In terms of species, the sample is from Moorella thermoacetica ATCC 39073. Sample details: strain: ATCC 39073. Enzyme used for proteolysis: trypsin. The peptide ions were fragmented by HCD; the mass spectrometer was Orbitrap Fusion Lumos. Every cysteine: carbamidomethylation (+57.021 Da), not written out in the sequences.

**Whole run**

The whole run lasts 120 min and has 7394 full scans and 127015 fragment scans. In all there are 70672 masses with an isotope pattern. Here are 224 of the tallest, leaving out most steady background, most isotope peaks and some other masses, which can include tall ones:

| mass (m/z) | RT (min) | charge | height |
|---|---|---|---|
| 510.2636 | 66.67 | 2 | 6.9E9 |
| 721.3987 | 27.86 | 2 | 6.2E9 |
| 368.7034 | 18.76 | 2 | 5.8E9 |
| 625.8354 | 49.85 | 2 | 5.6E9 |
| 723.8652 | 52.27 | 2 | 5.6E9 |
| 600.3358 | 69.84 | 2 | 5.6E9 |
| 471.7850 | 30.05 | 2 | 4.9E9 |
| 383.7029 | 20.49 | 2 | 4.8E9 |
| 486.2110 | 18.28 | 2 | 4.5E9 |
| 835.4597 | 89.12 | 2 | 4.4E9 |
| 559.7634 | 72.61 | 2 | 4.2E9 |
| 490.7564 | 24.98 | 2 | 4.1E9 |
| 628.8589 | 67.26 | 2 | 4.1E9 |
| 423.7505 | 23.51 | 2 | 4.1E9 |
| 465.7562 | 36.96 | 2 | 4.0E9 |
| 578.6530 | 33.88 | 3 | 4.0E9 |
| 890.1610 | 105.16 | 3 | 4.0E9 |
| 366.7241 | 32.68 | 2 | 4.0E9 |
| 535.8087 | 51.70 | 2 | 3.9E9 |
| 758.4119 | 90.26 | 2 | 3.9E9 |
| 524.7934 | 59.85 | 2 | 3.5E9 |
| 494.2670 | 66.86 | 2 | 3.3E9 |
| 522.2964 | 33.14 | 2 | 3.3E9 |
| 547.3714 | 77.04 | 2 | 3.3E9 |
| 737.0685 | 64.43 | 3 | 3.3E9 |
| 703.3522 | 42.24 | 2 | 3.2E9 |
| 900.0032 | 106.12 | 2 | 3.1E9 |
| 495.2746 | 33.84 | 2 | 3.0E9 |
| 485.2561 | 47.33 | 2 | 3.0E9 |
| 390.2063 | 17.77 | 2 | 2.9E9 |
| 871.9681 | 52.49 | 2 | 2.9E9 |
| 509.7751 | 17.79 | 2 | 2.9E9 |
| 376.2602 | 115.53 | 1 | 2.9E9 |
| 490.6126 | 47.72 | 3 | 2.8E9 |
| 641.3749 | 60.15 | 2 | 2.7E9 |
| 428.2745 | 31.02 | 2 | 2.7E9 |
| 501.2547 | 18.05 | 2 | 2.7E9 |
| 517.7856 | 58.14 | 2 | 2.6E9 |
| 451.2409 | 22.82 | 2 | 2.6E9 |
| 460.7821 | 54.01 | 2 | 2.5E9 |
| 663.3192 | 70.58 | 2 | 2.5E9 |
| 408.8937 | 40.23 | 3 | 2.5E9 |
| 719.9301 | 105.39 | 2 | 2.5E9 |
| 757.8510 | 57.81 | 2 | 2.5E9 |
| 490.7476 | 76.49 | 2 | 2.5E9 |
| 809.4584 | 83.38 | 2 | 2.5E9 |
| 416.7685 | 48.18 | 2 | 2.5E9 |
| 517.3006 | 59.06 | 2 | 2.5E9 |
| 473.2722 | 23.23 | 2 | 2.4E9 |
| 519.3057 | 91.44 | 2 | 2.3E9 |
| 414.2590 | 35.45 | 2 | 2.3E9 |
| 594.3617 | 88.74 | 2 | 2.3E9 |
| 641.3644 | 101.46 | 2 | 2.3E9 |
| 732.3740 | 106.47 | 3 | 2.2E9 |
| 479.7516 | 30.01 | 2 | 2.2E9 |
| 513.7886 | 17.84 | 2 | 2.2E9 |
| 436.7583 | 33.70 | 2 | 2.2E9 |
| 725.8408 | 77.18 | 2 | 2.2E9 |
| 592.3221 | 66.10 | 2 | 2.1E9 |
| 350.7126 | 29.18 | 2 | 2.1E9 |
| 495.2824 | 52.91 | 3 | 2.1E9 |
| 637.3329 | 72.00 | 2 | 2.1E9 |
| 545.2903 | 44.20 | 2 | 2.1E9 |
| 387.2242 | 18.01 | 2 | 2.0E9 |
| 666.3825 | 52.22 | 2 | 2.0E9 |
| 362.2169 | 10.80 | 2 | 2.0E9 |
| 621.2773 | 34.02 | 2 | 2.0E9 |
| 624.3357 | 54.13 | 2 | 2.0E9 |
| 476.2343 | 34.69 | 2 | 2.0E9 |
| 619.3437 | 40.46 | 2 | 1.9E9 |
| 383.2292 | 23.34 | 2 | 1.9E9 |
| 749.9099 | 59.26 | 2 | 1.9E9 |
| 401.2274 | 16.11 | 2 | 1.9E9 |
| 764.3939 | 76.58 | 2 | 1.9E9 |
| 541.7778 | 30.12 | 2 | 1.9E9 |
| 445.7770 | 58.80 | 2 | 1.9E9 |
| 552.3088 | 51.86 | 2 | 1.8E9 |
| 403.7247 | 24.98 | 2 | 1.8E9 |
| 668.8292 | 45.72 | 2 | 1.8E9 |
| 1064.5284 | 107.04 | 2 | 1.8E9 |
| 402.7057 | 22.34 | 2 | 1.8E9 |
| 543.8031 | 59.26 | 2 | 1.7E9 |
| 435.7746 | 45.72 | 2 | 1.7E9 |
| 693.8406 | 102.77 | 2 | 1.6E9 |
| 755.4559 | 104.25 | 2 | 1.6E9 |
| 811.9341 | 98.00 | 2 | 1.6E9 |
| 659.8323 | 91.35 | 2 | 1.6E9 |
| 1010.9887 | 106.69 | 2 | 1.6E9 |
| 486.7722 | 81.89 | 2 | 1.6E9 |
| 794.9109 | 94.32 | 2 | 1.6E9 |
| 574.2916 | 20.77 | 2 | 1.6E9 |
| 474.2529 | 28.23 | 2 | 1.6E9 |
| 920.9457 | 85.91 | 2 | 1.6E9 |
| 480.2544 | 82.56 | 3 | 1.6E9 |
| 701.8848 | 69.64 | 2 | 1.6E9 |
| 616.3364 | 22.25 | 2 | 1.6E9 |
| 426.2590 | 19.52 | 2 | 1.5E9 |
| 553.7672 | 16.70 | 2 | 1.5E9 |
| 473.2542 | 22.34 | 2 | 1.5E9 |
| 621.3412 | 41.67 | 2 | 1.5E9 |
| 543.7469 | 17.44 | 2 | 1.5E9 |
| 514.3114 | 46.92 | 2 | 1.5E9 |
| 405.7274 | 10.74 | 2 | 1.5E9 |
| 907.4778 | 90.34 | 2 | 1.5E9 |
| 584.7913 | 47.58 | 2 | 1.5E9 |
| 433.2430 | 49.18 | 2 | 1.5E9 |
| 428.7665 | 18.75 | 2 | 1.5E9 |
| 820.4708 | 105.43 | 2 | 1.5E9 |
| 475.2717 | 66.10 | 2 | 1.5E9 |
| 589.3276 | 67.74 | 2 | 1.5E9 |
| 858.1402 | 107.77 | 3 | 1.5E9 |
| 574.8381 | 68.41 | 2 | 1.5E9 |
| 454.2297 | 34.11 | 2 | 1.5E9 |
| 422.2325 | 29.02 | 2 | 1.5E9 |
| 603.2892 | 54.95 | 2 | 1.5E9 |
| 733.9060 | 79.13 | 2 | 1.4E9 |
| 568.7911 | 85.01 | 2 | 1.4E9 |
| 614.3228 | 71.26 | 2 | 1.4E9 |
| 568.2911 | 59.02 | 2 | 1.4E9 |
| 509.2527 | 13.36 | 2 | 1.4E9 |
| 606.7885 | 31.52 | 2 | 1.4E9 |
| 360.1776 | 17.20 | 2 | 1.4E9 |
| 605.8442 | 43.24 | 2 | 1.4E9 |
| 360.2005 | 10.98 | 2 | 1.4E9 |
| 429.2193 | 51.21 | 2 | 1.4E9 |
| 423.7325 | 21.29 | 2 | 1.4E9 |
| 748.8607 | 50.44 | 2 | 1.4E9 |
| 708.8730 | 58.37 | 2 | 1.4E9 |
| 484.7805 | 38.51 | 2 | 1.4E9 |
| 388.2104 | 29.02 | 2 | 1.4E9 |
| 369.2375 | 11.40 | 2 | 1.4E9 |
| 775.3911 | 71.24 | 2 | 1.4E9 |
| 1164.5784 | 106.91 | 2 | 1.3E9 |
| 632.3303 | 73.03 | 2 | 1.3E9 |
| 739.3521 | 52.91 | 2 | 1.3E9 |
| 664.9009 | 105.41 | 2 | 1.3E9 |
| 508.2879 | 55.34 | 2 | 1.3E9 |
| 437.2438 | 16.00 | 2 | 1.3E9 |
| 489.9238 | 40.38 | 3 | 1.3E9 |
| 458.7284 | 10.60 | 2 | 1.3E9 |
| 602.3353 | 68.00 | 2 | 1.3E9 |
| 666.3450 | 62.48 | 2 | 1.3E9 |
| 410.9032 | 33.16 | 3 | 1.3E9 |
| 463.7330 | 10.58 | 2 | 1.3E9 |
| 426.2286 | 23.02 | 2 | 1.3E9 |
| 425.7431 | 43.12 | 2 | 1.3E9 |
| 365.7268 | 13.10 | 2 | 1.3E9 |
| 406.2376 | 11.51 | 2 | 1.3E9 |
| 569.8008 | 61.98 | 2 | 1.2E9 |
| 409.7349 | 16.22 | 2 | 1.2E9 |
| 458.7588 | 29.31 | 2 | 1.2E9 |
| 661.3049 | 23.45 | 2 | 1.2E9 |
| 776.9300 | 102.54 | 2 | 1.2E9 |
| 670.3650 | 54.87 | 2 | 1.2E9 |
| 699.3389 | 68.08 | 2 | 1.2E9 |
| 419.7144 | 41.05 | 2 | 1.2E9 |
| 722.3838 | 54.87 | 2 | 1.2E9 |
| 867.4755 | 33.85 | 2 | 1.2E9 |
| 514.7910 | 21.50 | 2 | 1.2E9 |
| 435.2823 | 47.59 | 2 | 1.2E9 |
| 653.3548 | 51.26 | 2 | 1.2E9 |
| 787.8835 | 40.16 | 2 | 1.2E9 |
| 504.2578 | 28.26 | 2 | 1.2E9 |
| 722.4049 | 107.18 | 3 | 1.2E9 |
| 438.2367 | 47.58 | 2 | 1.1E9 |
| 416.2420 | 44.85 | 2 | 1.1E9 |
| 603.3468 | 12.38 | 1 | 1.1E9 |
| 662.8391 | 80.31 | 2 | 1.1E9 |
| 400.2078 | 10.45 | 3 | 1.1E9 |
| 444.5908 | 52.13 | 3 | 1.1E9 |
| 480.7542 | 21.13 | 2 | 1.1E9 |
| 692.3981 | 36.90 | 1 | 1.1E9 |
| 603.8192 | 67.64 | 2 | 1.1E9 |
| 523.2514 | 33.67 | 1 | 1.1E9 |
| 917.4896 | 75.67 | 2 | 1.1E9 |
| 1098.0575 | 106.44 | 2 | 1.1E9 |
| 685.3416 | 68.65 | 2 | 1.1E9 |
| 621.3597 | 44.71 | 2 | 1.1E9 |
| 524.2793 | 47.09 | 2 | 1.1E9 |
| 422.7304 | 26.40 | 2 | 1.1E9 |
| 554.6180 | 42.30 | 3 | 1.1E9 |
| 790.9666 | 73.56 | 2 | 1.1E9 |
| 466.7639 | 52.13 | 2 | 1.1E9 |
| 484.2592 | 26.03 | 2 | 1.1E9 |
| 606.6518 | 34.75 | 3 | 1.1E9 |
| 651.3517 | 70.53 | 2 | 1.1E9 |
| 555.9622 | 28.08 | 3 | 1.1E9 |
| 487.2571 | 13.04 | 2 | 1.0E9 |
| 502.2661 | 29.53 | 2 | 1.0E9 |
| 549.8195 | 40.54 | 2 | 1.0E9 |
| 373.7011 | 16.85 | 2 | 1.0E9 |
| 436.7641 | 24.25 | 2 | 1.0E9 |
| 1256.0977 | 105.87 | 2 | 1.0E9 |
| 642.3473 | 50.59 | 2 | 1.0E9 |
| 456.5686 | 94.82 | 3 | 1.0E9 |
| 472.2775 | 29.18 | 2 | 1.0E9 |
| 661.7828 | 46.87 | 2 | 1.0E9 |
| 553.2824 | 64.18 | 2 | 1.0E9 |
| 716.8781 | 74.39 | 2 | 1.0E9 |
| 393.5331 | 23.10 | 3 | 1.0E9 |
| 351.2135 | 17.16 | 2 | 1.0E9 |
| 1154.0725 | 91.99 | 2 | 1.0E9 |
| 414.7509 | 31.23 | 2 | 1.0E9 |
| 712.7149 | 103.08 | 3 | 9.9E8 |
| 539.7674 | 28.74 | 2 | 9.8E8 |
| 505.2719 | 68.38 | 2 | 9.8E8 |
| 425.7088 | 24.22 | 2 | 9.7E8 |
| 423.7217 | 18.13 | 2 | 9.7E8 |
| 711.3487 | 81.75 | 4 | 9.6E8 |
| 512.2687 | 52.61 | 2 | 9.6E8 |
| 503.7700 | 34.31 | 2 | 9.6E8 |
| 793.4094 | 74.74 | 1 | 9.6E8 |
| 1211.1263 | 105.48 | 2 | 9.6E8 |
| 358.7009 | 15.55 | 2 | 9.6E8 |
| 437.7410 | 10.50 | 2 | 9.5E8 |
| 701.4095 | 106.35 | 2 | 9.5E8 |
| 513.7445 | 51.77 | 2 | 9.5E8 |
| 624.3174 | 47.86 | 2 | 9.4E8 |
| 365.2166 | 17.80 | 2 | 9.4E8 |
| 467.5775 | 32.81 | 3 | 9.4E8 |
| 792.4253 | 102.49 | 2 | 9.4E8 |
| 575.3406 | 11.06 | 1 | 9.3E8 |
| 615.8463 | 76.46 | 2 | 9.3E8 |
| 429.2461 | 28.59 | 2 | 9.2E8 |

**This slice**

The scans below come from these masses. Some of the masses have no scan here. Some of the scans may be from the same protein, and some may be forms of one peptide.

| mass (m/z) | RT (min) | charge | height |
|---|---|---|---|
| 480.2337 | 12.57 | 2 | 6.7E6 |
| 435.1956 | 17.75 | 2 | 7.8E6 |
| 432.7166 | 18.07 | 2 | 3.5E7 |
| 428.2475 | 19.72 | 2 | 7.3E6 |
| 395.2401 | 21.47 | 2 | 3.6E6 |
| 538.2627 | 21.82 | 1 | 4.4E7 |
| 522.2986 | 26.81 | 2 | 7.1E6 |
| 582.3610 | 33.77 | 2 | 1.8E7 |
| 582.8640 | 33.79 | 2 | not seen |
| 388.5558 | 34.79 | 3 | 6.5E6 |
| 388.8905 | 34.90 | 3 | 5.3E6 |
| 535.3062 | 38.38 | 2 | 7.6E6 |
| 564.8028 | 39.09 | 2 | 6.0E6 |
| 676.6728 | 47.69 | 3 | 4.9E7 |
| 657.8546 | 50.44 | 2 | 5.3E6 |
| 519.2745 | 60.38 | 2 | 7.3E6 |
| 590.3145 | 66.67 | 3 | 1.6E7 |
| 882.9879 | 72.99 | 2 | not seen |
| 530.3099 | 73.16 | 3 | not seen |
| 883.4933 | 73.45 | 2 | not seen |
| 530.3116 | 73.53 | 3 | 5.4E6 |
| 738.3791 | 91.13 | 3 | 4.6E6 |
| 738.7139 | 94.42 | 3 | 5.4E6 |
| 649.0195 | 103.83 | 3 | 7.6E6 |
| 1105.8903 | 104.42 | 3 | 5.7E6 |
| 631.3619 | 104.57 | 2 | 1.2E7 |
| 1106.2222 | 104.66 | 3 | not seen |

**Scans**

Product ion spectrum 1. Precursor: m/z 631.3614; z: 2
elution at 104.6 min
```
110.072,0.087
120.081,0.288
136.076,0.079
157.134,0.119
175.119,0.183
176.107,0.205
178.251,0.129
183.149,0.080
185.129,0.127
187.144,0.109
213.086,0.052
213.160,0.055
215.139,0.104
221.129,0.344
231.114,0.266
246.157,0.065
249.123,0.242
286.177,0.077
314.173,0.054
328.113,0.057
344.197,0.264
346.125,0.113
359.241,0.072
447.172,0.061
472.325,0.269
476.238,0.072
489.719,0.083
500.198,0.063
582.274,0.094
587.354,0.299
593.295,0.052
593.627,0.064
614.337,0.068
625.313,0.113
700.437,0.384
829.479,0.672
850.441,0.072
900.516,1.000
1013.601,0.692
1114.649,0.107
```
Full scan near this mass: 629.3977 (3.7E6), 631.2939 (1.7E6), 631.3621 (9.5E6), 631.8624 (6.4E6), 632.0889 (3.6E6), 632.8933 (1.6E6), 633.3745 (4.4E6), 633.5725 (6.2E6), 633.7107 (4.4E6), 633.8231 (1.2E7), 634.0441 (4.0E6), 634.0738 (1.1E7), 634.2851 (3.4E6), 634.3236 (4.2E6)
Fragment annotation: 175.119 = y1+ +R, 246.157 = y2+ +A, 359.241 = y3+ +L, 472.325 = y4+ +I, 587.354 = y5+ +D, 700.437 = y6+ +L, 829.479 = y7+ +E, 900.516 = y8+ +A, 1013.601 = y9+ +L, 1114.649 = y10+ +T, 249.123 = b2+ +FT, 231.114 = b2-H2O+, 344.197 = b3-H2O+, 221.129 = a2+, 157.134 = int(LA-CO), 185.129 = int(LA), 187.144 = int(TL-CO), 215.139 = int(TL), 286.177 = int(TLA), 314.173 = int(LAE), 120.081 = immonium F
Likeliest peptide: FTLAELDILAR
Assignment confidence: 99%
Protein: 1-deoxy-D-xylulose-5-phosphate synthase (dxs, Q2RIB9)

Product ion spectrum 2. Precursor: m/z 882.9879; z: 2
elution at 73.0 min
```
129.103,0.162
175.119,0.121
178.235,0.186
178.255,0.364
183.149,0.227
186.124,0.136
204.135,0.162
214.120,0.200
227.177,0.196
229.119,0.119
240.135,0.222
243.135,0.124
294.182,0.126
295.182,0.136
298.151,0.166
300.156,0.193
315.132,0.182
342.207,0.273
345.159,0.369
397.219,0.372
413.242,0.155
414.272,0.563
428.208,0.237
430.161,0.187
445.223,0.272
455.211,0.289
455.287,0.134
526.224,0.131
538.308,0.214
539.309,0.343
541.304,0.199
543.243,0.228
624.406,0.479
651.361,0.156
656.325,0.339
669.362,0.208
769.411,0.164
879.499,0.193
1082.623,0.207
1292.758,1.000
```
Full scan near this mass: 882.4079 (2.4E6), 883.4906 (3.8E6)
Fragment annotation: 204.135 = y2+ +GK, 414.272 = y4+ +PI, 624.406 = y6+ +PL, 1082.623 = y11+, 1292.758 = y13+ +PL, 129.103 = y1-H2O+, 186.124 = y2-H2O+, 455.211 = b6-H2O+, 345.159 = int(GMGV)
Likeliest peptide: GAGMGVPLTGTAQPLPIGK
Assignment confidence: 90%
Protein: 1-deoxy-D-xylulose-5-phosphate synthase (dxs, Q2RIB9)

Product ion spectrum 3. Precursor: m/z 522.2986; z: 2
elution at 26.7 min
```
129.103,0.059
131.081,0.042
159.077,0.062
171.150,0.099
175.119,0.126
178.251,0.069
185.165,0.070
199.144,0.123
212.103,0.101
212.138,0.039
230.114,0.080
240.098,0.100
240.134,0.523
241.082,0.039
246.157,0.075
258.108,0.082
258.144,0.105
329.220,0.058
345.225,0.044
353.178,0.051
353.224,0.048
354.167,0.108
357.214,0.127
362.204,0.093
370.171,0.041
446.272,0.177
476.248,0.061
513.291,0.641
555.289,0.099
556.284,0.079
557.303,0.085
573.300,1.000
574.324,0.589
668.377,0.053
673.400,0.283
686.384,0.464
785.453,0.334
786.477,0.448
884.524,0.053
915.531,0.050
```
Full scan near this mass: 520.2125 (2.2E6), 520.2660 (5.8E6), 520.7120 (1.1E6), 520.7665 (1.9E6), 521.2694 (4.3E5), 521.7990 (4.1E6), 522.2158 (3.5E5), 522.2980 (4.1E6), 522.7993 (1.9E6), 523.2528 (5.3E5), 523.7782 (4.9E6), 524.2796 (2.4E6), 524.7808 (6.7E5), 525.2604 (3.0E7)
Fragment annotation: 175.119 = y1+ +R, 246.157 = y2+ +A, 345.225 = y3+ +V, 446.272 = y4+ +T, 574.324 = y5+ +Q, 673.400 = y6+ +V, 786.477 = y7+ +L, 915.531 = y8+ +E, 258.108 = b2+ +QE, 557.303 = y5-NH3+, 240.098 = b2-H2O+, 241.082 = b2-NH3+, 353.178 = b3-H2O+, 354.167 = b3-NH3+, 230.114 = a2+, 513.291 = prec-H2O++
Likeliest peptide: QELVQTVAR
Assignment confidence: 99%
Protein: 1-deoxy-D-xylulose-5-phosphate synthase (dxs, Q2RIB9)
Further peaks fit a co-eluting peptide: GTVVLPNGTGK, 2+, precursor 521.80. Ions: 159.077 = b2+, 258.144 = b3+, 357.214 = b4+, 362.204 = y4+, 476.248 = y5+, 573.300 = y6+, 686.384 = y7+, 785.453 = y8+, 884.524 = y9+

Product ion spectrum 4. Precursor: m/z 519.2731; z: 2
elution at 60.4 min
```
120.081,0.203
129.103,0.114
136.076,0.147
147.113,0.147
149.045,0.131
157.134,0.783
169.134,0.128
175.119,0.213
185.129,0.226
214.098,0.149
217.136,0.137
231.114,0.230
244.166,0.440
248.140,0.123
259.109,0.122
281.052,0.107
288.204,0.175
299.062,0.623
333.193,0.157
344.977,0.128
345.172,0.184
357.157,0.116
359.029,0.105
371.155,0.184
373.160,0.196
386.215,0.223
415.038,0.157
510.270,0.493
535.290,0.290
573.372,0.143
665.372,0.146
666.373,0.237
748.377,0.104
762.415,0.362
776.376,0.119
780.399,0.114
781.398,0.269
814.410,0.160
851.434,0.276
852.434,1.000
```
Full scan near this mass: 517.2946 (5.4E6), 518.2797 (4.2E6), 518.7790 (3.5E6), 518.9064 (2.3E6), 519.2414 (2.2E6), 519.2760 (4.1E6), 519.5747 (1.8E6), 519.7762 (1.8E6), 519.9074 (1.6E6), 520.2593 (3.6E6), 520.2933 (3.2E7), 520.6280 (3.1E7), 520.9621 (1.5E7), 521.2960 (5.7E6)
Fragment annotation: 147.113 = y1+ +K, 244.166 = y2+ +P, 535.290 = y5+ +SGF, 762.415 = y8+ +GGL, 129.103 = y1-H2O+, 259.109 = b2-NH3+, 776.376 = b8-H2O+, 248.140 = a2+, 510.270 = prec-H2O++, 120.081 = immonium F
Likeliest peptide: QFGGLSGFPK
Assignment confidence: 90%
Protein: 1-deoxy-D-xylulose-5-phosphate synthase (dxs, Q2RIB9)

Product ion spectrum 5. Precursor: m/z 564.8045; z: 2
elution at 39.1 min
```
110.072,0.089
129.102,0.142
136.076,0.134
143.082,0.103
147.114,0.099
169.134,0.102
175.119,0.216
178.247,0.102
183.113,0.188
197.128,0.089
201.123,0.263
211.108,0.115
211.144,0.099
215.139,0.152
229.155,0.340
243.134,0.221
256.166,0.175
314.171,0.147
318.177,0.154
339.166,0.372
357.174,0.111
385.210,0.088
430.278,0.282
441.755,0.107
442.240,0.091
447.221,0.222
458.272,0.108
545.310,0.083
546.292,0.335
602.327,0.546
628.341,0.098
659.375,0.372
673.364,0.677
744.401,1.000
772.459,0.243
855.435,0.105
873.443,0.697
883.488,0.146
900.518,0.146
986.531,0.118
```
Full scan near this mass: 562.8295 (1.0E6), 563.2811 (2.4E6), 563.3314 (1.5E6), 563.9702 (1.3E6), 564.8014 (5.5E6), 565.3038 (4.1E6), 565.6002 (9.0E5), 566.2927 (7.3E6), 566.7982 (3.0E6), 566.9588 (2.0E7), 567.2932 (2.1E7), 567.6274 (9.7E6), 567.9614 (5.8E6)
Fragment annotation: 175.119 = y1+ +R, 430.278 = y4+ +LAA, 545.310 = y5+ +D, 602.327 = y6+ +G, 673.364 = y7+ +A, 744.401 = y8+ +A, 873.443 = y9+ +E, 986.531 = y10+ +L, 143.082 = b2+ +AA, 256.166 = b3+ +L, 385.210 = b4+ +E, 855.435 = y9-H2O+, 215.139 = int(LE-CO), 243.134 = int(LE), 314.171 = int(ALE)
Likeliest peptide: AALEAAGDLAAR
Assignment confidence: 99%
Protein: 1-deoxy-D-xylulose-5-phosphate synthase (dxs, Q2RIB9)

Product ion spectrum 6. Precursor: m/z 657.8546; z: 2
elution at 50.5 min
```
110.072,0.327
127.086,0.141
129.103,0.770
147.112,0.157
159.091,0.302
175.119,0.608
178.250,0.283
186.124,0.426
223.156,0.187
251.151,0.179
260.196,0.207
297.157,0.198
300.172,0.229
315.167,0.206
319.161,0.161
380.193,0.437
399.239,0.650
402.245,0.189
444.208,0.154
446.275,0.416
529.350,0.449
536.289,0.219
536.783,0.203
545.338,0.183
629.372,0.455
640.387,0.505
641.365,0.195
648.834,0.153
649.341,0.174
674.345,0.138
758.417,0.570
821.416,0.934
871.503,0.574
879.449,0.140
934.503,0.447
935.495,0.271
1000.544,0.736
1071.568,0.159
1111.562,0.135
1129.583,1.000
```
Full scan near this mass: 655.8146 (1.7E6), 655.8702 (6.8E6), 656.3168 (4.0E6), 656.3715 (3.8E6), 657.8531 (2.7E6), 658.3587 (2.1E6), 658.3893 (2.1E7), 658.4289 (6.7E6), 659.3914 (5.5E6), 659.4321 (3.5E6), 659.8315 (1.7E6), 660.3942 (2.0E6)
Fragment annotation: 175.119 = y1+ +R, 402.245 = y3+ +LN, 629.372 = y5+ +NL, 758.417 = y6+ +E, 871.503 = y7+ +L, 1000.544 = y8+ +E, 1129.583 = y9+ +E, 186.124 = b2+ +GK, 315.167 = b3+ +E, 444.208 = b4+ +E, 1111.562 = y9-H2O+, 297.157 = b3-H2O+, 649.341 = prec-NH3++
Likeliest peptide: GKEELENLLNR
Assignment confidence: 99%
Protein: 1-deoxy-D-xylulose-5-phosphate synthase (dxs, Q2RIB9)

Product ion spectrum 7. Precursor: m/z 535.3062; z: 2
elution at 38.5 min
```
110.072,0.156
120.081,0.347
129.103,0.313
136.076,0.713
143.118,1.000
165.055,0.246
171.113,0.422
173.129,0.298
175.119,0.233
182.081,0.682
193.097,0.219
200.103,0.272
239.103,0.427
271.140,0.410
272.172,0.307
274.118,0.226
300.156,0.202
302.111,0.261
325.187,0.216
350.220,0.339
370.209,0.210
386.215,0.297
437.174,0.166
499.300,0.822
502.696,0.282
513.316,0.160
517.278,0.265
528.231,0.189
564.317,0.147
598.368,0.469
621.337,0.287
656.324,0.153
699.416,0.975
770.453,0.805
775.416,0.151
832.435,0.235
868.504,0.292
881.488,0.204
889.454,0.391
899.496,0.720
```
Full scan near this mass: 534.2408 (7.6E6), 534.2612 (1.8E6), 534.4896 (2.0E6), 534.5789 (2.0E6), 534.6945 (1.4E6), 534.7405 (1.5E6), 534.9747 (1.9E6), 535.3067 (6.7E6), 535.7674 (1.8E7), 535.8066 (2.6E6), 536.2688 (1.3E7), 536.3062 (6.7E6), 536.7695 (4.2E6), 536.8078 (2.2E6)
Fragment annotation: 175.119 = y1+ +R, 272.172 = y2+ +P, 386.215 = y3+ +N, 499.300 = y4+ +I, 598.368 = y5+ +V, 699.416 = y6+ +T, 770.453 = y7+ +A, 899.496 = y8+ +E, 171.113 = b2+ +GI, 300.156 = b3+ +E, 881.488 = y8-H2O+, 143.118 = a2+, 325.187 = int(INP)
Likeliest peptide: GIEATVINPR
Assignment confidence: 99%
Protein: 1-deoxy-D-xylulose-5-phosphate synthase (dxs, Q2RIB9)

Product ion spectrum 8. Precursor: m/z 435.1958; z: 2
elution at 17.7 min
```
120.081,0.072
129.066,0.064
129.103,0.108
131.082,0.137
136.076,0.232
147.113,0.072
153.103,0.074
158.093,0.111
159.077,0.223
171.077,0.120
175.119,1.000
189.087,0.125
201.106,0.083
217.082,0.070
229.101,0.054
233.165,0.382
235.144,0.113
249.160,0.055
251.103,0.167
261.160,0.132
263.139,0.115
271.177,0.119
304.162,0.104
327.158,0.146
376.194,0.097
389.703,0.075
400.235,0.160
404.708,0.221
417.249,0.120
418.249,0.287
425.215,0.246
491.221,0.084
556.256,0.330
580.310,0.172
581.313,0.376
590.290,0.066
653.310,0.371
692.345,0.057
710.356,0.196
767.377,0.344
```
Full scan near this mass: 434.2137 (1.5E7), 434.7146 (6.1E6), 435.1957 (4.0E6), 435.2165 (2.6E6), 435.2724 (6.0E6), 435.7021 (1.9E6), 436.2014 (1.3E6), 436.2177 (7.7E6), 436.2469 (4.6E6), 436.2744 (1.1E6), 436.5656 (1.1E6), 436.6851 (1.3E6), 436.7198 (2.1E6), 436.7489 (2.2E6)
Fragment annotation: 175.119 = y1+ +R, 425.215 = y3+ +YS, 556.256 = y4+ +M, 653.310 = y5+ +P, 327.158 = y5++, 217.082 = b2+ +TD, 158.093 = y1-NH3+, 189.087 = a2+, 136.076 = immonium Y
Likeliest peptide: TDPMYSR
Assignment confidence: 70%
Protein: 1-deoxy-D-xylulose-5-phosphate synthase (dxs, Q2RIB9), if the peptide is right

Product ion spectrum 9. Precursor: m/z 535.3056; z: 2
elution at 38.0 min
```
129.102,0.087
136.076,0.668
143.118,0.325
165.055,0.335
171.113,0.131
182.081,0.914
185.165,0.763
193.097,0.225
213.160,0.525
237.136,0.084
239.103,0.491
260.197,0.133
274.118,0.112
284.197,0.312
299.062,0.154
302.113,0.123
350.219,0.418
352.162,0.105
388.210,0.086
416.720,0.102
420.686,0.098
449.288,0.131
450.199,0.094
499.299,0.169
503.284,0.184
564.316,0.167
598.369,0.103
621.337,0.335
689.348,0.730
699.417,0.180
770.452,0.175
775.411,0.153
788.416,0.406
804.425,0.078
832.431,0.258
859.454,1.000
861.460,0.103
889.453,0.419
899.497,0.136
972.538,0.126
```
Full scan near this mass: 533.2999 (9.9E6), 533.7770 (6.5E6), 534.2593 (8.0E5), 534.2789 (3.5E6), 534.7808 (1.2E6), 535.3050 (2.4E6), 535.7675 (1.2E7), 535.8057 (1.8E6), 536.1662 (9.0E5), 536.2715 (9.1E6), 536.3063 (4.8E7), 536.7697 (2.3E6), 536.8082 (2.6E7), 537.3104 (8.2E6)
The same precursor as scan 7 and at about the same time. Recurring here: that scan's b2+, y4+, y5+, y6+, y7+ and y8+.
Fragment annotation: 499.299 = y4+, 598.369 = y5+ +V, 699.417 = y6+ +T, 770.452 = y7+ +A, 899.497 = y8+ +E, 171.113 = b2+ +GI, 143.118 = a2+
Likeliest peptide: GIEATVINPR
Assignment confidence: 90%
Protein: 1-deoxy-D-xylulose-5-phosphate synthase (dxs, Q2RIB9)

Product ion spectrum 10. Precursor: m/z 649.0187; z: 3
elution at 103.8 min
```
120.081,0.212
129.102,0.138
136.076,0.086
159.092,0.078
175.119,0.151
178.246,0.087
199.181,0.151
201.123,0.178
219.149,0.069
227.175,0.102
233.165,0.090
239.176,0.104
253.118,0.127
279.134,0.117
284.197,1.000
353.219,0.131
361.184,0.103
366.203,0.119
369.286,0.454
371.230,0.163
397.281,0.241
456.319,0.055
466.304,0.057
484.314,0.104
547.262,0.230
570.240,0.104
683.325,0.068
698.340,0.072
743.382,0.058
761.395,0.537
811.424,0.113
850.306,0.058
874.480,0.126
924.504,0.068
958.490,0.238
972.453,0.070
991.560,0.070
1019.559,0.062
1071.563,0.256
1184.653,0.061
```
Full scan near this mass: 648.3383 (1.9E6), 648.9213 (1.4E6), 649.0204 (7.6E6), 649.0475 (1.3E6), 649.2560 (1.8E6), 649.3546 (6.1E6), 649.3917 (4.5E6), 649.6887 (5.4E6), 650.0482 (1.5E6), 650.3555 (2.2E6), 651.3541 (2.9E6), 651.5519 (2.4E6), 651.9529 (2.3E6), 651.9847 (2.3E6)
Fragment annotation: 175.119 = y1+ +R, 361.184 = y3+ +AD, 547.262 = y4+ +W, 761.395 = y6+ +LT, 874.480 = y7+ +I, 958.490 = b8+, 1184.653 = b10+ +LI, 743.382 = y6-H2O+, 233.165 = a2+, 570.240 = int(PLDED), 683.325 = int(PLDEDL), 120.081 = immonium F, 159.092 = immonium W
Likeliest peptide: FIKPLDEDLILTWADR
Assignment confidence: 90%
Protein: 1-deoxy-D-xylulose-5-phosphate synthase (dxs, Q2RIB9)

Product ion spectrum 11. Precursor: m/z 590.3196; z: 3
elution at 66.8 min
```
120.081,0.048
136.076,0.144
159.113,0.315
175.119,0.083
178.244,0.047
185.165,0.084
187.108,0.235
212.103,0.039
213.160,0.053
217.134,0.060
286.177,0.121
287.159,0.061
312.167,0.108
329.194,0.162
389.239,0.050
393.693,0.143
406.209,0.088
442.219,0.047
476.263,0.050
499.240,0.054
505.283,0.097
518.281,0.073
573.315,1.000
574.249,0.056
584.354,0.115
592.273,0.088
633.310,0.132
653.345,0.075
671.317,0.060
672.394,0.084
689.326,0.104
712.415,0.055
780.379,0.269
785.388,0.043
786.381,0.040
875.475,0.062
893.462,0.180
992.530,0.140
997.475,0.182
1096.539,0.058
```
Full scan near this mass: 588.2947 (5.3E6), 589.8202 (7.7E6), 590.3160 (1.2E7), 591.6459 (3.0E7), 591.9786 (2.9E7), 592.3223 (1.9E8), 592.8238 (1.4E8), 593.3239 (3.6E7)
Fragment annotation: 175.119 = y1+ +R, 584.354 = y6+, 712.415 = y7+ +Q, 875.475 = y8+ +Y, 653.345 = b6+, 136.076 = immonium Y
Likeliest peptide: HMLVTALQYQGPAALR
Assignment confidence: 90%
Protein: 1-deoxy-D-xylulose-5-phosphate synthase (dxs, Q2RIB9)
Further peaks fit a co-eluting peptide: EPHLDPPPNVVPFPGR, 3+, precursor 589.98. Ions: 329.194 = y3+, 476.263 = y4+, 573.315 = y5+, 592.273 = b5+, 689.326 = b6+, 786.381 = b7+, 997.475 = b9+, 1096.539 = b10+

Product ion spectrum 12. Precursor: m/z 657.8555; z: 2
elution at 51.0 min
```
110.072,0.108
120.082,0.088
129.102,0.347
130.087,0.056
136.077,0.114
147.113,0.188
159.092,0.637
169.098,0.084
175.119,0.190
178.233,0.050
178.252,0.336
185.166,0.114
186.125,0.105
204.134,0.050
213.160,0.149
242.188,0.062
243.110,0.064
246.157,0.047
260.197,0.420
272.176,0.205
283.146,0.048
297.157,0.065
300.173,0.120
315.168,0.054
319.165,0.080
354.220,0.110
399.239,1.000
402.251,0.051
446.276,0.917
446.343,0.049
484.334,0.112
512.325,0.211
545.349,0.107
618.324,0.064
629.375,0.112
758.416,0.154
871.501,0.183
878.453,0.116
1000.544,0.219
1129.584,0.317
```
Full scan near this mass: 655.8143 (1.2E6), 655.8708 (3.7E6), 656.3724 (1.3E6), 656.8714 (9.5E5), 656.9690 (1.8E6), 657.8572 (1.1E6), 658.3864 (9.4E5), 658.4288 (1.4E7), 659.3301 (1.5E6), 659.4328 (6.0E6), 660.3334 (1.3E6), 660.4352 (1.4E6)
Same precursor as scan 6. Recurring here: scan 6's b3+, y1+, y3+, y5+, y6+, y7+, y8+ and y9+.
Fragment annotation: 175.119 = y1+ +R, 402.251 = y3+ +LN, 629.375 = y5+ +NL, 758.416 = y6+ +E, 871.501 = y7+ +L, 1000.544 = y8+ +E, 1129.584 = y9+ +E, 186.125 = b2+ +GK, 315.168 = b3+ +E, 169.098 = b2-NH3+, 297.157 = b3-H2O+
Likeliest peptide: GKEELENLLNR
Assignment confidence: 99%
Protein: 1-deoxy-D-xylulose-5-phosphate synthase (dxs, Q2RIB9)

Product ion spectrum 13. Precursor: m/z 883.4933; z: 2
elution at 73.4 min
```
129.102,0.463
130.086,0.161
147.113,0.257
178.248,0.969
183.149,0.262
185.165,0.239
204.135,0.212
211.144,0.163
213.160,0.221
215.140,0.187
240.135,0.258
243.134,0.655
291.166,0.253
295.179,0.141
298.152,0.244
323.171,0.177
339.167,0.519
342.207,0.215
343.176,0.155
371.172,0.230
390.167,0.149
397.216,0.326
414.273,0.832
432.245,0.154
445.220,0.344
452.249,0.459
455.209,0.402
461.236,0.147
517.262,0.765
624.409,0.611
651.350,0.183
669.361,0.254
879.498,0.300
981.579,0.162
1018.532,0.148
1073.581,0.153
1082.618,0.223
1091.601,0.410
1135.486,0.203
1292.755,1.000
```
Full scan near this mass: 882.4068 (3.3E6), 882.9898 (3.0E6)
Fragment annotation: 147.113 = y1+ +K, 204.135 = y2+ +G, 414.273 = y4+ +PI, 624.409 = y6+ +PL, 981.579 = y10+, 1082.618 = y11+ +T, 1292.755 = y13+ +PL, 129.102 = y1-H2O+, 130.086 = y1-NH3+, 455.209 = b6-H2O+
Likeliest peptide: GAGMGVPLTGTAQPLPIGK with an M+1 precursor
Assignment confidence: 90%
Protein: 1-deoxy-D-xylulose-5-phosphate synthase (dxs, Q2RIB9)

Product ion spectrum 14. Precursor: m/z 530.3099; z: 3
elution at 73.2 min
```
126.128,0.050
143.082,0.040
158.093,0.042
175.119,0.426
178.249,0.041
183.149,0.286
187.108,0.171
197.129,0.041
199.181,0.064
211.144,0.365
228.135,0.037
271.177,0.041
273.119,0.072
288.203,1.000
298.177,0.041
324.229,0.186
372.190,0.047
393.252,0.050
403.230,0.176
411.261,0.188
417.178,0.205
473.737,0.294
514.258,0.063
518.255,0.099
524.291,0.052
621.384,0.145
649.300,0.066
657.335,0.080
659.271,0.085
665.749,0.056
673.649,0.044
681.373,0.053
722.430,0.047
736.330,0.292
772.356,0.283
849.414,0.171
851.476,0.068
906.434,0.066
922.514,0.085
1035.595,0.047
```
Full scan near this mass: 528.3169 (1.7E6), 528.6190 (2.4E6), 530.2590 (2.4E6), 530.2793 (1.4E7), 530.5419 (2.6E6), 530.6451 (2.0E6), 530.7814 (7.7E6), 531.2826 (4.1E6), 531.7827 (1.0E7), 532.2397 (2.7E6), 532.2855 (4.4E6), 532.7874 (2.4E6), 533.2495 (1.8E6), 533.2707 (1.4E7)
Fragment annotation: 175.119 = y1+ +R, 621.384 = y5+, 722.430 = y6+ +T, 851.476 = y7+ +E, 922.514 = y8+ +A, 1035.595 = y9+ +L, 143.082 = b2+ +AA, 158.093 = y1-NH3+
Likeliest peptide: AAVQALLAETPVLHR
Assignment confidence: 98%
Protein: 1-deoxy-D-xylulose-5-phosphate synthase (dxs, Q2RIB9)

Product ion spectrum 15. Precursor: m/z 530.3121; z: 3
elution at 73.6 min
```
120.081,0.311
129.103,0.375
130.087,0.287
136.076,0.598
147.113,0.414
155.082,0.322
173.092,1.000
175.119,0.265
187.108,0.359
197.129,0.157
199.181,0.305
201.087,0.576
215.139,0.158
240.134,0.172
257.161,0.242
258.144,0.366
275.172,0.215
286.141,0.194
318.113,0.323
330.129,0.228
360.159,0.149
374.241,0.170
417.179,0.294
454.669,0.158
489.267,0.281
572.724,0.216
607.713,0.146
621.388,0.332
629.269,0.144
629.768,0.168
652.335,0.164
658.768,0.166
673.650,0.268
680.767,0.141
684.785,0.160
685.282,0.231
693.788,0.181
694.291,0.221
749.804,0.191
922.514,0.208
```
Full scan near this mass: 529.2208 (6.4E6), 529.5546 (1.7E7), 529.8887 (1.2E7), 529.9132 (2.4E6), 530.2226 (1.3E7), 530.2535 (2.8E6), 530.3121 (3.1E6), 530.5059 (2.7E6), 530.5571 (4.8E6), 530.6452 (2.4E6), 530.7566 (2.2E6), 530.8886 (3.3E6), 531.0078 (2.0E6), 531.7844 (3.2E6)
The same precursor as scan 14 and at about the same time. Recurring here: that scan's y1+, y5+ and y8+.
Fragment annotation: 175.119 = y1+ +R, 621.388 = y5+, 922.514 = y8+ +AET
Likeliest peptide: AAVQALLAETPVLHR
Assignment confidence: 60%
Protein: 1-deoxy-D-xylulose-5-phosphate synthase (dxs, Q2RIB9), if the peptide is right

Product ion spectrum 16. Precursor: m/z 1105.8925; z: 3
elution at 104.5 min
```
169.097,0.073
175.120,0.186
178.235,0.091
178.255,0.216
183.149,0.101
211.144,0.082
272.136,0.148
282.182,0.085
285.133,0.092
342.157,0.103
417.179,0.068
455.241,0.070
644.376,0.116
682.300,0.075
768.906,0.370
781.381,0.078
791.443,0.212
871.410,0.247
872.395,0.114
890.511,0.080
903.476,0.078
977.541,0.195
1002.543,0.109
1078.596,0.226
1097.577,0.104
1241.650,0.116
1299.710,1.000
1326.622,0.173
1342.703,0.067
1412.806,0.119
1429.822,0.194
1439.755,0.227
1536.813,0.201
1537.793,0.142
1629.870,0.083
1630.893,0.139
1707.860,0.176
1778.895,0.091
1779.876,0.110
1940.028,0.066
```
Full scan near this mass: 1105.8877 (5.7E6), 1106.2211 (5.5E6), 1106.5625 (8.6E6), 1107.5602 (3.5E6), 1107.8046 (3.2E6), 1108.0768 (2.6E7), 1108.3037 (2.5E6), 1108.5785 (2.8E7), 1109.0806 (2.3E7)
Fragment annotation: 175.120 = y1+ +R, 644.376 = y6+, 791.443 = y7+ +F, 890.511 = y8+ +V, 977.541 = y9+ +S, 1078.596 = y10+ +T, 1241.650 = y11+ +Y, 1342.703 = y12+ +T, 1439.755 = y13+ +P, 1536.813 = y14+ +P, 768.906 = y14++, 1707.860 = y17+ +GGG, 1778.895 = y18+ +A, 285.133 = b2+ +FH, 342.157 = b3+ +G, 455.241 = b4+ +I, 871.410 = b8+, 1326.622 = b13+, 169.097 = int(PA), 183.149 = int(PL-CO), 211.144 = int(PL), 282.182 = int(PLA), 417.179 = int(GPFD)
Likeliest peptide: FHGIGPFDPATGEPLAGGGPPTYTSVFGAELVR with an M+1 precursor
Assignment confidence: 99%
Protein: 1-deoxy-D-xylulose-5-phosphate synthase (dxs, Q2RIB9)

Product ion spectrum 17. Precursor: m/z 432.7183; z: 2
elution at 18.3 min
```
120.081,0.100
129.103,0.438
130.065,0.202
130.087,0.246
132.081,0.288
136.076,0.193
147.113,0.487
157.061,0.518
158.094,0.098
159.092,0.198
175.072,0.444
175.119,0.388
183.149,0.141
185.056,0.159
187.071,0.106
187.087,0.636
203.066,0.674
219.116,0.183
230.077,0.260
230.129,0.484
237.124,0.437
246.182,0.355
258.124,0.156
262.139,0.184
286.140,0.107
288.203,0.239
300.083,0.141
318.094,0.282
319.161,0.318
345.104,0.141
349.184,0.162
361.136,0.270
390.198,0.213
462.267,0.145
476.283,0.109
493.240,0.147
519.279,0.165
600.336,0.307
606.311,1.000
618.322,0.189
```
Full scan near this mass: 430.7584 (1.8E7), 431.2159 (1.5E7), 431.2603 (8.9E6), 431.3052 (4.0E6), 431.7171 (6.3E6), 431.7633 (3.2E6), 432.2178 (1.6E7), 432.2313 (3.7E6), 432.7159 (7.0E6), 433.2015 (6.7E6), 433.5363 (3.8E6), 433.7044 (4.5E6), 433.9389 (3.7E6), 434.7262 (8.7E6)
Fragment annotation: 175.119 = y1+ +R, 288.203 = y2+ +L, 476.283 = y4+ +TS, 158.094 = y1-NH3+, 230.129 = y4-NH3++
Likeliest peptide: QEMTSLR
Assignment confidence: 50%
Not ruled out: AWSSGEVK with an M+1 precursor (confidence 25%)
Protein: 1-deoxy-D-xylulose-5-phosphate synthase (dxs, Q2RIB9), if the peptide is right

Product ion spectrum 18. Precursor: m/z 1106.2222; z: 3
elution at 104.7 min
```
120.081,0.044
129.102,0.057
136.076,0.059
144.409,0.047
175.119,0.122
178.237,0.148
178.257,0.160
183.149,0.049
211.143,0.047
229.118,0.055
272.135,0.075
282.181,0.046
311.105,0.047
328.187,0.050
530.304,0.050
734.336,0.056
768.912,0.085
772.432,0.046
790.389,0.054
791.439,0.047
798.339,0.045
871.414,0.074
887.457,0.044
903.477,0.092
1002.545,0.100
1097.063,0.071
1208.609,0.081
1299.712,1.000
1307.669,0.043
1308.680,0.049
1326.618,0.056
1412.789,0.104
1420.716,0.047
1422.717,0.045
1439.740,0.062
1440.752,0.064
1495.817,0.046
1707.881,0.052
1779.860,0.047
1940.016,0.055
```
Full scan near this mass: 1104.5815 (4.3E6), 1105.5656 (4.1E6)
Fragment annotation: 175.119 = y1+ +R, 791.439 = y7+, 1439.740 = y13+, 768.912 = y14++ +P, 1707.881 = y17+ +GGG, 871.414 = b8+, 1326.618 = b13+, 1422.717 = y13-NH3+, 120.081 = immonium F, 136.076 = immonium Y, 1440.752 = y13+ iso1
Likeliest peptide: FHGIGPFDPATGEPLAGGGPPTYTSVFGAELVR with an M+2 precursor
Assignment confidence: 60%
Protein: 1-deoxy-D-xylulose-5-phosphate synthase (dxs, Q2RIB9), if the peptide is right

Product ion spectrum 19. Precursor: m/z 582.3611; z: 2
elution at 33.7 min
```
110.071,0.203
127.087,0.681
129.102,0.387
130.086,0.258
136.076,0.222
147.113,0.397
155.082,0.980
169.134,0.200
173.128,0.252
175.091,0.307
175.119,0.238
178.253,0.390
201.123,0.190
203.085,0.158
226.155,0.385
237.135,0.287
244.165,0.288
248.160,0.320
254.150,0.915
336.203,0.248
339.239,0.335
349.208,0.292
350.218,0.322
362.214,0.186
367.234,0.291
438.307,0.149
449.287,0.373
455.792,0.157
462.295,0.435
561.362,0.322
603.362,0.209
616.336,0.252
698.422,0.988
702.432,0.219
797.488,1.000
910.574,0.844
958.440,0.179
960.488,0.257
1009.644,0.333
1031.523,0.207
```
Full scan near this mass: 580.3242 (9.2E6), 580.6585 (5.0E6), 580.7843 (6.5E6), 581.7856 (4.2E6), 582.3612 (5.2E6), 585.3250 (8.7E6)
Fragment annotation: 147.113 = y1+ +K, 248.160 = y2+ +T, 349.208 = y3+ +T, 462.295 = y4+ +I, 561.362 = y5+ +V, 698.422 = y6+ +H, 797.488 = y7+ +V, 910.574 = y8+ +L, 455.792 = y8++, 1009.644 = y9+ +V, 155.082 = b2+ +GP, 254.150 = b3+ +V, 367.234 = b4+ +L, 603.362 = b6+ +VH, 702.432 = b7+ +V, 129.102 = y1-H2O+, 130.086 = y1-NH3+, 127.087 = a2+, 226.155 = a3+, 339.239 = a4+, 237.135 = int(VH), 336.203 = int(VHV), 350.218 = int(LVH), 449.287 = int(VLVH), 110.071 = immonium H
Likeliest peptide: GPVLVHVITTK
Assignment confidence: 99%
Protein: 1-deoxy-D-xylulose-5-phosphate synthase (dxs, Q2RIB9)

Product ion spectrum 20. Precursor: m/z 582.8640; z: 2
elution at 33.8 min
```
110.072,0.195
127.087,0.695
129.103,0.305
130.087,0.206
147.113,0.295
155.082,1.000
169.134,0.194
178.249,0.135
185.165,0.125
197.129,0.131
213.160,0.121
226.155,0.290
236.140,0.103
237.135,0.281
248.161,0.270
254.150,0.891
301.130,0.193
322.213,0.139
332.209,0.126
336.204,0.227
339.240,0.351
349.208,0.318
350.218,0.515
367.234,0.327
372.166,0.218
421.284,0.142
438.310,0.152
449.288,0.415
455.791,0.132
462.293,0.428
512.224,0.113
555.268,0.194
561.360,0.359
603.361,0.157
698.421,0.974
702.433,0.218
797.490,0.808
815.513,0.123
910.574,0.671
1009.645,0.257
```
Fragment annotation: 147.113 = y1+ +K, 248.161 = y2+ +T, 349.208 = y3+ +T, 462.293 = y4+ +I, 561.360 = y5+ +V, 698.421 = y6+ +H, 797.490 = y7+ +V, 910.574 = y8+ +L, 455.791 = y8++, 1009.645 = y9+ +V, 155.082 = b2+ +GP, 254.150 = b3+ +V, 367.234 = b4+ +L, 603.361 = b6+ +VH, 702.433 = b7+ +V, 815.513 = b8+ +I, 129.103 = y1-H2O+, 130.087 = y1-NH3+, 236.140 = b3-H2O+, 127.087 = a2+, 226.155 = a3+, 339.240 = a4+, 169.134 = int(PV-CO), 185.165 = int(VL-CO), 197.129 = int(PV), 213.160 = int(VL), 237.135 = int(VH), 336.204 = int(VHV), 350.218 = int(LVH), 449.288 = int(VLVH), 110.072 = immonium H
Likeliest peptide: GPVLVHVITTK with an M+1 precursor
Assignment confidence: 99%
Protein: 1-deoxy-D-xylulose-5-phosphate synthase (dxs, Q2RIB9)

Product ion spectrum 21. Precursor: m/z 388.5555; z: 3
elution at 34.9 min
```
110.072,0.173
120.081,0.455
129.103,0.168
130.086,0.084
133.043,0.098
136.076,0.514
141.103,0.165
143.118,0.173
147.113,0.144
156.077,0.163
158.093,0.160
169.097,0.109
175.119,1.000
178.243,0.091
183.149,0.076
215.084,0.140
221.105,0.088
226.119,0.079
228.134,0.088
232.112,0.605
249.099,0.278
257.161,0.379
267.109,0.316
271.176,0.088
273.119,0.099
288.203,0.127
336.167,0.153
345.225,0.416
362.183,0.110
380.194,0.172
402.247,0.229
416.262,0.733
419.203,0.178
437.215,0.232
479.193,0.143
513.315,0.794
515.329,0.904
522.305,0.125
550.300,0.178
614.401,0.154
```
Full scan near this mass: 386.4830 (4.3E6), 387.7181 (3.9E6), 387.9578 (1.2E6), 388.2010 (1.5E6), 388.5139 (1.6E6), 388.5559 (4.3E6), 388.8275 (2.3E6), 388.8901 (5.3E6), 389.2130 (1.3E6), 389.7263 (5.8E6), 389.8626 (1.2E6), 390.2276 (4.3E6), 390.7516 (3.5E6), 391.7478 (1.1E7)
Fragment annotation: 175.119 = y1+ +R, 288.203 = y2+ +I, 345.225 = y3+ +G, 416.262 = y4+ +A, 513.315 = y5+ +P, 257.161 = y5++, 267.109 = b2+ +EH, 380.194 = b3+ +L, 437.215 = b4+ +G, 550.300 = b5+ +L, 158.093 = y1-NH3+, 271.176 = y2-NH3+, 249.099 = b2-H2O+, 362.183 = b3-H2O+, 419.203 = b4-H2O+, 522.305 = a5+, 141.103 = int(PA-CO), 169.097 = int(PA), 226.119 = int(PAG), 110.072 = immonium H
Likeliest peptide: EHLGLTPAGIR
Assignment confidence: 99%
Protein: 1-deoxy-D-xylulose-5-phosphate synthase (dxs, Q2RIB9)

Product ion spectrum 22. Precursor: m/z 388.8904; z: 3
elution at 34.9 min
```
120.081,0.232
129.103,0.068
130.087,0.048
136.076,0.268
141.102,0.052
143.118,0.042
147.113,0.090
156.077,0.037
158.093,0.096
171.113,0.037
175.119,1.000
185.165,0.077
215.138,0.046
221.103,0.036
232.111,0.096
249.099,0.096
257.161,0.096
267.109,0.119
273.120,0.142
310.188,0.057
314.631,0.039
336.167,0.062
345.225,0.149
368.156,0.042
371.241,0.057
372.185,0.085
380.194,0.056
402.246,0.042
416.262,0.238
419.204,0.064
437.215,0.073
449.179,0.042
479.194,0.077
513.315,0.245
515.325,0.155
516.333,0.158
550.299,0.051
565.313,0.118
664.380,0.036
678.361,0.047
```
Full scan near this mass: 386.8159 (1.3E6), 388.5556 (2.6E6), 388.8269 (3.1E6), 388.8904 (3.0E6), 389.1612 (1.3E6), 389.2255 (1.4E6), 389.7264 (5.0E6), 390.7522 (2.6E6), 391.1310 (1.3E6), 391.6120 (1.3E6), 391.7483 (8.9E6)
Fragment annotation: 175.119 = y1+ +R, 345.225 = y3+ +GI, 416.262 = y4+ +A, 513.315 = y5+ +P, 257.161 = y5++, 267.109 = b2+ +EH, 380.194 = b3+ +L, 437.215 = b4+ +G, 550.299 = b5+ +L, 158.093 = y1-NH3+, 249.099 = b2-H2O+, 419.204 = b4-H2O+, 143.118 = int(LG-CO), 171.113 = int(LG), 215.138 = int(LT)
Likeliest peptide: EHLGLTPAGIR with an M+1 precursor
Assignment confidence: 99%
Protein: 1-deoxy-D-xylulose-5-phosphate synthase (dxs, Q2RIB9)

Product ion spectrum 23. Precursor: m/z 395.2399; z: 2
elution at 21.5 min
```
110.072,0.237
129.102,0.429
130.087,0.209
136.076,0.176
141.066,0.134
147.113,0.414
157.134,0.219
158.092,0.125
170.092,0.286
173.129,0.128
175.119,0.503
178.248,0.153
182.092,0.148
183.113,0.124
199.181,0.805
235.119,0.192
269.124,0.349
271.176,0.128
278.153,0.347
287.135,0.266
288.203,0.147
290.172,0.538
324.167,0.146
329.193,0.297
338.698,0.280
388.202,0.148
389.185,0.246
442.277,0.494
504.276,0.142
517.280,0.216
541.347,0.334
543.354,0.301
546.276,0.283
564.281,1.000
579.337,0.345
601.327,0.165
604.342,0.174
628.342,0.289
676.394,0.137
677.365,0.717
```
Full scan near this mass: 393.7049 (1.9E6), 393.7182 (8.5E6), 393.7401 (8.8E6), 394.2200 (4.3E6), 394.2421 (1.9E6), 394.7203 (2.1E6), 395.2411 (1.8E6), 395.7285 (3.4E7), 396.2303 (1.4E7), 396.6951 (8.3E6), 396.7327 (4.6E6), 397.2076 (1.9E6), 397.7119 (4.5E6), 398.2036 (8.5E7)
Fragment annotation: 175.119 = y1+ +R, 329.193 = y3+ +GP, 442.277 = y4+ +L, 579.337 = y5+ +H, 290.172 = y5++, 676.394 = y6+ +P, 338.698 = y6++, 158.092 = y1-NH3+, 110.072 = immonium H
Likeliest peptide: LPHLGPR
Assignment confidence: 99%
Protein: 1-deoxy-D-xylulose-5-phosphate synthase (dxs, Q2RIB9)

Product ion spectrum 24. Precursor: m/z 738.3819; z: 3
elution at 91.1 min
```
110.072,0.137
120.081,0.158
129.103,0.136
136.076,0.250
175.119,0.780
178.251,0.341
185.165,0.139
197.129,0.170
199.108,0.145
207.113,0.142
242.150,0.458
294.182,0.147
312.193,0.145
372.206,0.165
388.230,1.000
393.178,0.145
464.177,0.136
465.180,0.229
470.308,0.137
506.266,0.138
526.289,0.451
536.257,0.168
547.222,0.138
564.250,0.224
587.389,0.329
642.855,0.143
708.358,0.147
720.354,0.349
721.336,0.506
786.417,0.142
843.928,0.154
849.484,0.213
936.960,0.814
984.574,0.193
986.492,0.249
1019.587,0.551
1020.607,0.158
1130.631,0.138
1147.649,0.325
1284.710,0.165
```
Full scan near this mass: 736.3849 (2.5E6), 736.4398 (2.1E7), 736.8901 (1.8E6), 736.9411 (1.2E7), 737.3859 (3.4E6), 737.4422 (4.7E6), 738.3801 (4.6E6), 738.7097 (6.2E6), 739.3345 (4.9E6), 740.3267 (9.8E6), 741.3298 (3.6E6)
Fragment annotation: 175.119 = y1+ +R, 587.389 = y5+, 849.484 = y7+ +FD, 1019.587 = y9+ +GL, 1147.649 = y10+ +Q, 1284.710 = y11+ +H, 642.855 = y11++, 786.417 = y14++ +GET, 843.928 = y15++ +D, 936.960 = y17++ +GE, 986.492 = y18++ +V, 242.150 = b3+ +AGL, 470.308 = y4-H2O+, 1130.631 = y10-NH3+, 110.072 = immonium H, 120.081 = immonium F
Likeliest peptide: AGLVGEDGETHQGLFDVSLLR
Assignment confidence: 99%
Protein: 1-deoxy-D-xylulose-5-phosphate synthase (dxs, Q2RIB9)

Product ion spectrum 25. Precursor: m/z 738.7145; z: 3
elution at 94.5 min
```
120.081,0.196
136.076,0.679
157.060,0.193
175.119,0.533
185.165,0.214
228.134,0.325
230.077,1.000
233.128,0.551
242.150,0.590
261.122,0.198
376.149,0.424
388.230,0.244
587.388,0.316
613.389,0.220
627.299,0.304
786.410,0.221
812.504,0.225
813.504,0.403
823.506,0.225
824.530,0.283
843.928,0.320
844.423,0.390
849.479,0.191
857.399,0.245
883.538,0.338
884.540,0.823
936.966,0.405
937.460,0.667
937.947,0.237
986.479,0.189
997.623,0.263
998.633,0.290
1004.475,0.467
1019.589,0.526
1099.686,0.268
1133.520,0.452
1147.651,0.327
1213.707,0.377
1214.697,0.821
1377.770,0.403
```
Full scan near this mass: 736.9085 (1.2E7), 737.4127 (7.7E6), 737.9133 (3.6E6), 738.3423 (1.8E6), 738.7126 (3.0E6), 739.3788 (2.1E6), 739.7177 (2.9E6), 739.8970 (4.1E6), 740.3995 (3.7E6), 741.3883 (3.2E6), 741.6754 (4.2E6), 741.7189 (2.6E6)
Fragment annotation: 175.119 = y1+ +R, 587.388 = y5+, 849.479 = y7+ +FD, 1019.589 = y9+ +GL, 1147.651 = y10+ +Q, 786.410 = y14++, 843.928 = y15++ +D, 936.966 = y17++ +GE, 242.150 = b3+ +AGL, 120.081 = immonium F, 844.423 = y15++ iso1, 937.460 = y17++ iso1
Likeliest peptide: AGLVGEDGETHQGLFDVSLLR with an M+1 precursor
Assignment confidence: 90%
Protein: 1-deoxy-D-xylulose-5-phosphate synthase (dxs, Q2RIB9)

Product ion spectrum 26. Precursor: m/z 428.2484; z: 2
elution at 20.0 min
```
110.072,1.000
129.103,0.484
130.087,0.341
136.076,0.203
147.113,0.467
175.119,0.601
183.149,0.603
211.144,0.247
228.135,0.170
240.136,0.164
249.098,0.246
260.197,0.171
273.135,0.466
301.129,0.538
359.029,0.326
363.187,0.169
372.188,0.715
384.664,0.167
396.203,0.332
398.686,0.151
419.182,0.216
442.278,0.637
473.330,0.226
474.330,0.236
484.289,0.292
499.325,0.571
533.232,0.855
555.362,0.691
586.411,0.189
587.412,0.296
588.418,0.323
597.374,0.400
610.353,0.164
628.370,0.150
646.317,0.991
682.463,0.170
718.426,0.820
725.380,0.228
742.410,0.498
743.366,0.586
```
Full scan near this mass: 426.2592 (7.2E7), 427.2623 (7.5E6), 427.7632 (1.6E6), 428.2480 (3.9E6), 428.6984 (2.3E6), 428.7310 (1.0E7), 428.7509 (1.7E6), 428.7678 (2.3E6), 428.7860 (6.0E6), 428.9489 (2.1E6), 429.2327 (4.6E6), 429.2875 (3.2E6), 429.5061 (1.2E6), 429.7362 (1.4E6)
Fragment annotation: 147.113 = y1+ +K, 260.197 = y2+ +I, 499.325 = y5+ +PAA, 628.370 = y6+ +E, 742.410 = y7+ +N, 228.135 = b2+ +IN, 129.103 = y1-H2O+, 130.087 = y1-NH3+, 610.353 = y6-H2O+, 725.380 = y7-NH3+
Likeliest peptide: INEPAAIK
Assignment confidence: 90%
Protein: 1-deoxy-D-xylulose-5-phosphate synthase (dxs, Q2RIB9)

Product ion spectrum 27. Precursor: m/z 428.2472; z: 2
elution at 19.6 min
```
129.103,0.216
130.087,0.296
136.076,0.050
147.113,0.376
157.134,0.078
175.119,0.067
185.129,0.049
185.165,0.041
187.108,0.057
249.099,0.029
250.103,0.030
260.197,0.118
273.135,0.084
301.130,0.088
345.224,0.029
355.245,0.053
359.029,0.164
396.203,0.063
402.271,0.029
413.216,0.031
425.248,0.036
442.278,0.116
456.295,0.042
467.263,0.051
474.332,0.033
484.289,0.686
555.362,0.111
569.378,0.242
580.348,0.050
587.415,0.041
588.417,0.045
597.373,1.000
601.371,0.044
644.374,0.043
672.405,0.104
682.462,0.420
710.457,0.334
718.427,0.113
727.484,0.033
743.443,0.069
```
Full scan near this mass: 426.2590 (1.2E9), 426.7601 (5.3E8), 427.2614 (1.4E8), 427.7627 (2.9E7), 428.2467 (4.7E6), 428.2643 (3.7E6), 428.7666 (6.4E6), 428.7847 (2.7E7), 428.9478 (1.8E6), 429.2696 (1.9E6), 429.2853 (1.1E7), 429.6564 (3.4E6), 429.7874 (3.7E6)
Fragment annotation: 147.113 = y1+ +K, 260.197 = y2+ +I, 402.271 = y4+ +AA, 129.103 = y1-H2O+, 130.087 = y1-NH3+
Likeliest peptide: INEPAAIK
Assignment confidence: 60%
Protein: 1-deoxy-D-xylulose-5-phosphate synthase (dxs, Q2RIB9), if the peptide is right
Further peaks fit a co-eluting peptide: RVVELIK, 2+, precursor 428.78. Ions: 355.245 = b3+, 484.289 = b4+, 597.373 = b5+, 710.457 = b6+

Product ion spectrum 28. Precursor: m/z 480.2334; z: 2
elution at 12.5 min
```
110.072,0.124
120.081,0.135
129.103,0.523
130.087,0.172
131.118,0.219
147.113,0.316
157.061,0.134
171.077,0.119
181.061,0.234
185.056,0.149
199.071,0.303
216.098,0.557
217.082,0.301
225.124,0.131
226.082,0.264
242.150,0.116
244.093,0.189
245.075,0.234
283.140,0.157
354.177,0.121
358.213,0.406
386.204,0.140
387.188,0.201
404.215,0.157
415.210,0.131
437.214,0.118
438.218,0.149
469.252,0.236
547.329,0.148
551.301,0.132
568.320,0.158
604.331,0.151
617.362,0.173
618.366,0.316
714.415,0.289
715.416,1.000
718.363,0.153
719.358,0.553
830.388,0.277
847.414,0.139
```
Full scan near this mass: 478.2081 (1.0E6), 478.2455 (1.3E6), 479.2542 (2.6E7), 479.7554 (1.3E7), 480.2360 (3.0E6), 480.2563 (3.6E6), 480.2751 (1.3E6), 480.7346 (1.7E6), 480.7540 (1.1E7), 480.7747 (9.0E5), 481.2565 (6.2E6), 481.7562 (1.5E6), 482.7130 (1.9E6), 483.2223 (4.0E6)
Fragment annotation: 147.113 = y1+ +K, 469.252 = y4+ +HQG, 568.320 = y5+ +V, 245.075 = b2+ +DE, 129.103 = y1-H2O+, 130.087 = y1-NH3+, 551.301 = y5-NH3+, 217.082 = a2+, 110.072 = immonium H, 120.081 = immonium F
Likeliest peptide: DEFVHQGK
Assignment confidence: 98%
Protein: 1-deoxy-D-xylulose-5-phosphate synthase (dxs, Q2RIB9)

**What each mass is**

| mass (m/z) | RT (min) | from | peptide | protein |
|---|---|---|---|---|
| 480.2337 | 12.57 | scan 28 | DEFVHQGK | dxs |
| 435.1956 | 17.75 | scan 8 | TDPMYSR (uncertain) | dxs, if the peptide is right |
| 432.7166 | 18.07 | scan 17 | QEMTSLR (uncertain) | dxs, if the peptide is right |
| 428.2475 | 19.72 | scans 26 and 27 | INEPAAIK | dxs |
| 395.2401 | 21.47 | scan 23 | LPHLGPR | dxs |
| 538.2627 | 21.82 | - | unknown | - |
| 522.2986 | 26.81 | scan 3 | QELVQTVAR | dxs |
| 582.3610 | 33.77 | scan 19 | GPVLVHVITTK | dxs |
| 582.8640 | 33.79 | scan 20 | GPVLVHVITTK with an M+1 precursor | dxs |
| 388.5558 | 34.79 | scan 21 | EHLGLTPAGIR | dxs |
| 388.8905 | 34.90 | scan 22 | EHLGLTPAGIR with an M+1 precursor | dxs |
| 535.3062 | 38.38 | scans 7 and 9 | GIEATVINPR | dxs |
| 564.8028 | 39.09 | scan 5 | AALEAAGDLAAR | dxs |
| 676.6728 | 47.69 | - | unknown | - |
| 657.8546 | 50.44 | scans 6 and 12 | GKEELENLLNR | dxs |
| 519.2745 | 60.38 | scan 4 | QFGGLSGFPK | dxs |
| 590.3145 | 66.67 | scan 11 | HMLVTALQYQGPAALR | dxs |
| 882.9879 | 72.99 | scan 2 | GAGMGVPLTGTAQPLPIGK | dxs |
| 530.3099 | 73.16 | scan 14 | AAVQALLAETPVLHR | dxs |
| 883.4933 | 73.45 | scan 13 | GAGMGVPLTGTAQPLPIGK with an M+1 precursor | dxs |
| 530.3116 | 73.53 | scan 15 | AAVQALLAETPVLHR (uncertain) | dxs, if the peptide is right |
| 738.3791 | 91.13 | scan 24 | AGLVGEDGETHQGLFDVSLLR | dxs |
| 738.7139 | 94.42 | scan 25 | AGLVGEDGETHQGLFDVSLLR with an M+1 precursor | dxs |
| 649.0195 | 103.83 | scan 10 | FIKPLDEDLILTWADR | dxs |
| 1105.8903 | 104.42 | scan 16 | FHGIGPFDPATGEPLAGGGPPTYTSVFGAELVR with an M+1 precursor | dxs |
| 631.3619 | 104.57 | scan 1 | FTLAELDILAR | dxs |
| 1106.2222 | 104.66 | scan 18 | FHGIGPFDPATGEPLAGGGPPTYTSVFGAELVR with an M+2 precursor (uncertain) | dxs, if the peptide is right |

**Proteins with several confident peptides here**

- Scans 1, 2, 3, 4, 5, 6, 7, 9, 10, 11, 12, 13, 14, 16, 19, 20, 21, 22, 23, 24, 25, 26 and 28: 17 peptides of 1-deoxy-D-xylulose-5-phosphate synthase (dxs, Q2RIB9). These scans cover residues 7-14, 16-26, 30-38, 93-102, 201-218, 271-281, 295-327, 417-437, 455-470, 474-492, 513-550, 591-598 and 604-629 of its 640 residues. Scans 8, 15, 17, 18 and 27 may belong here too.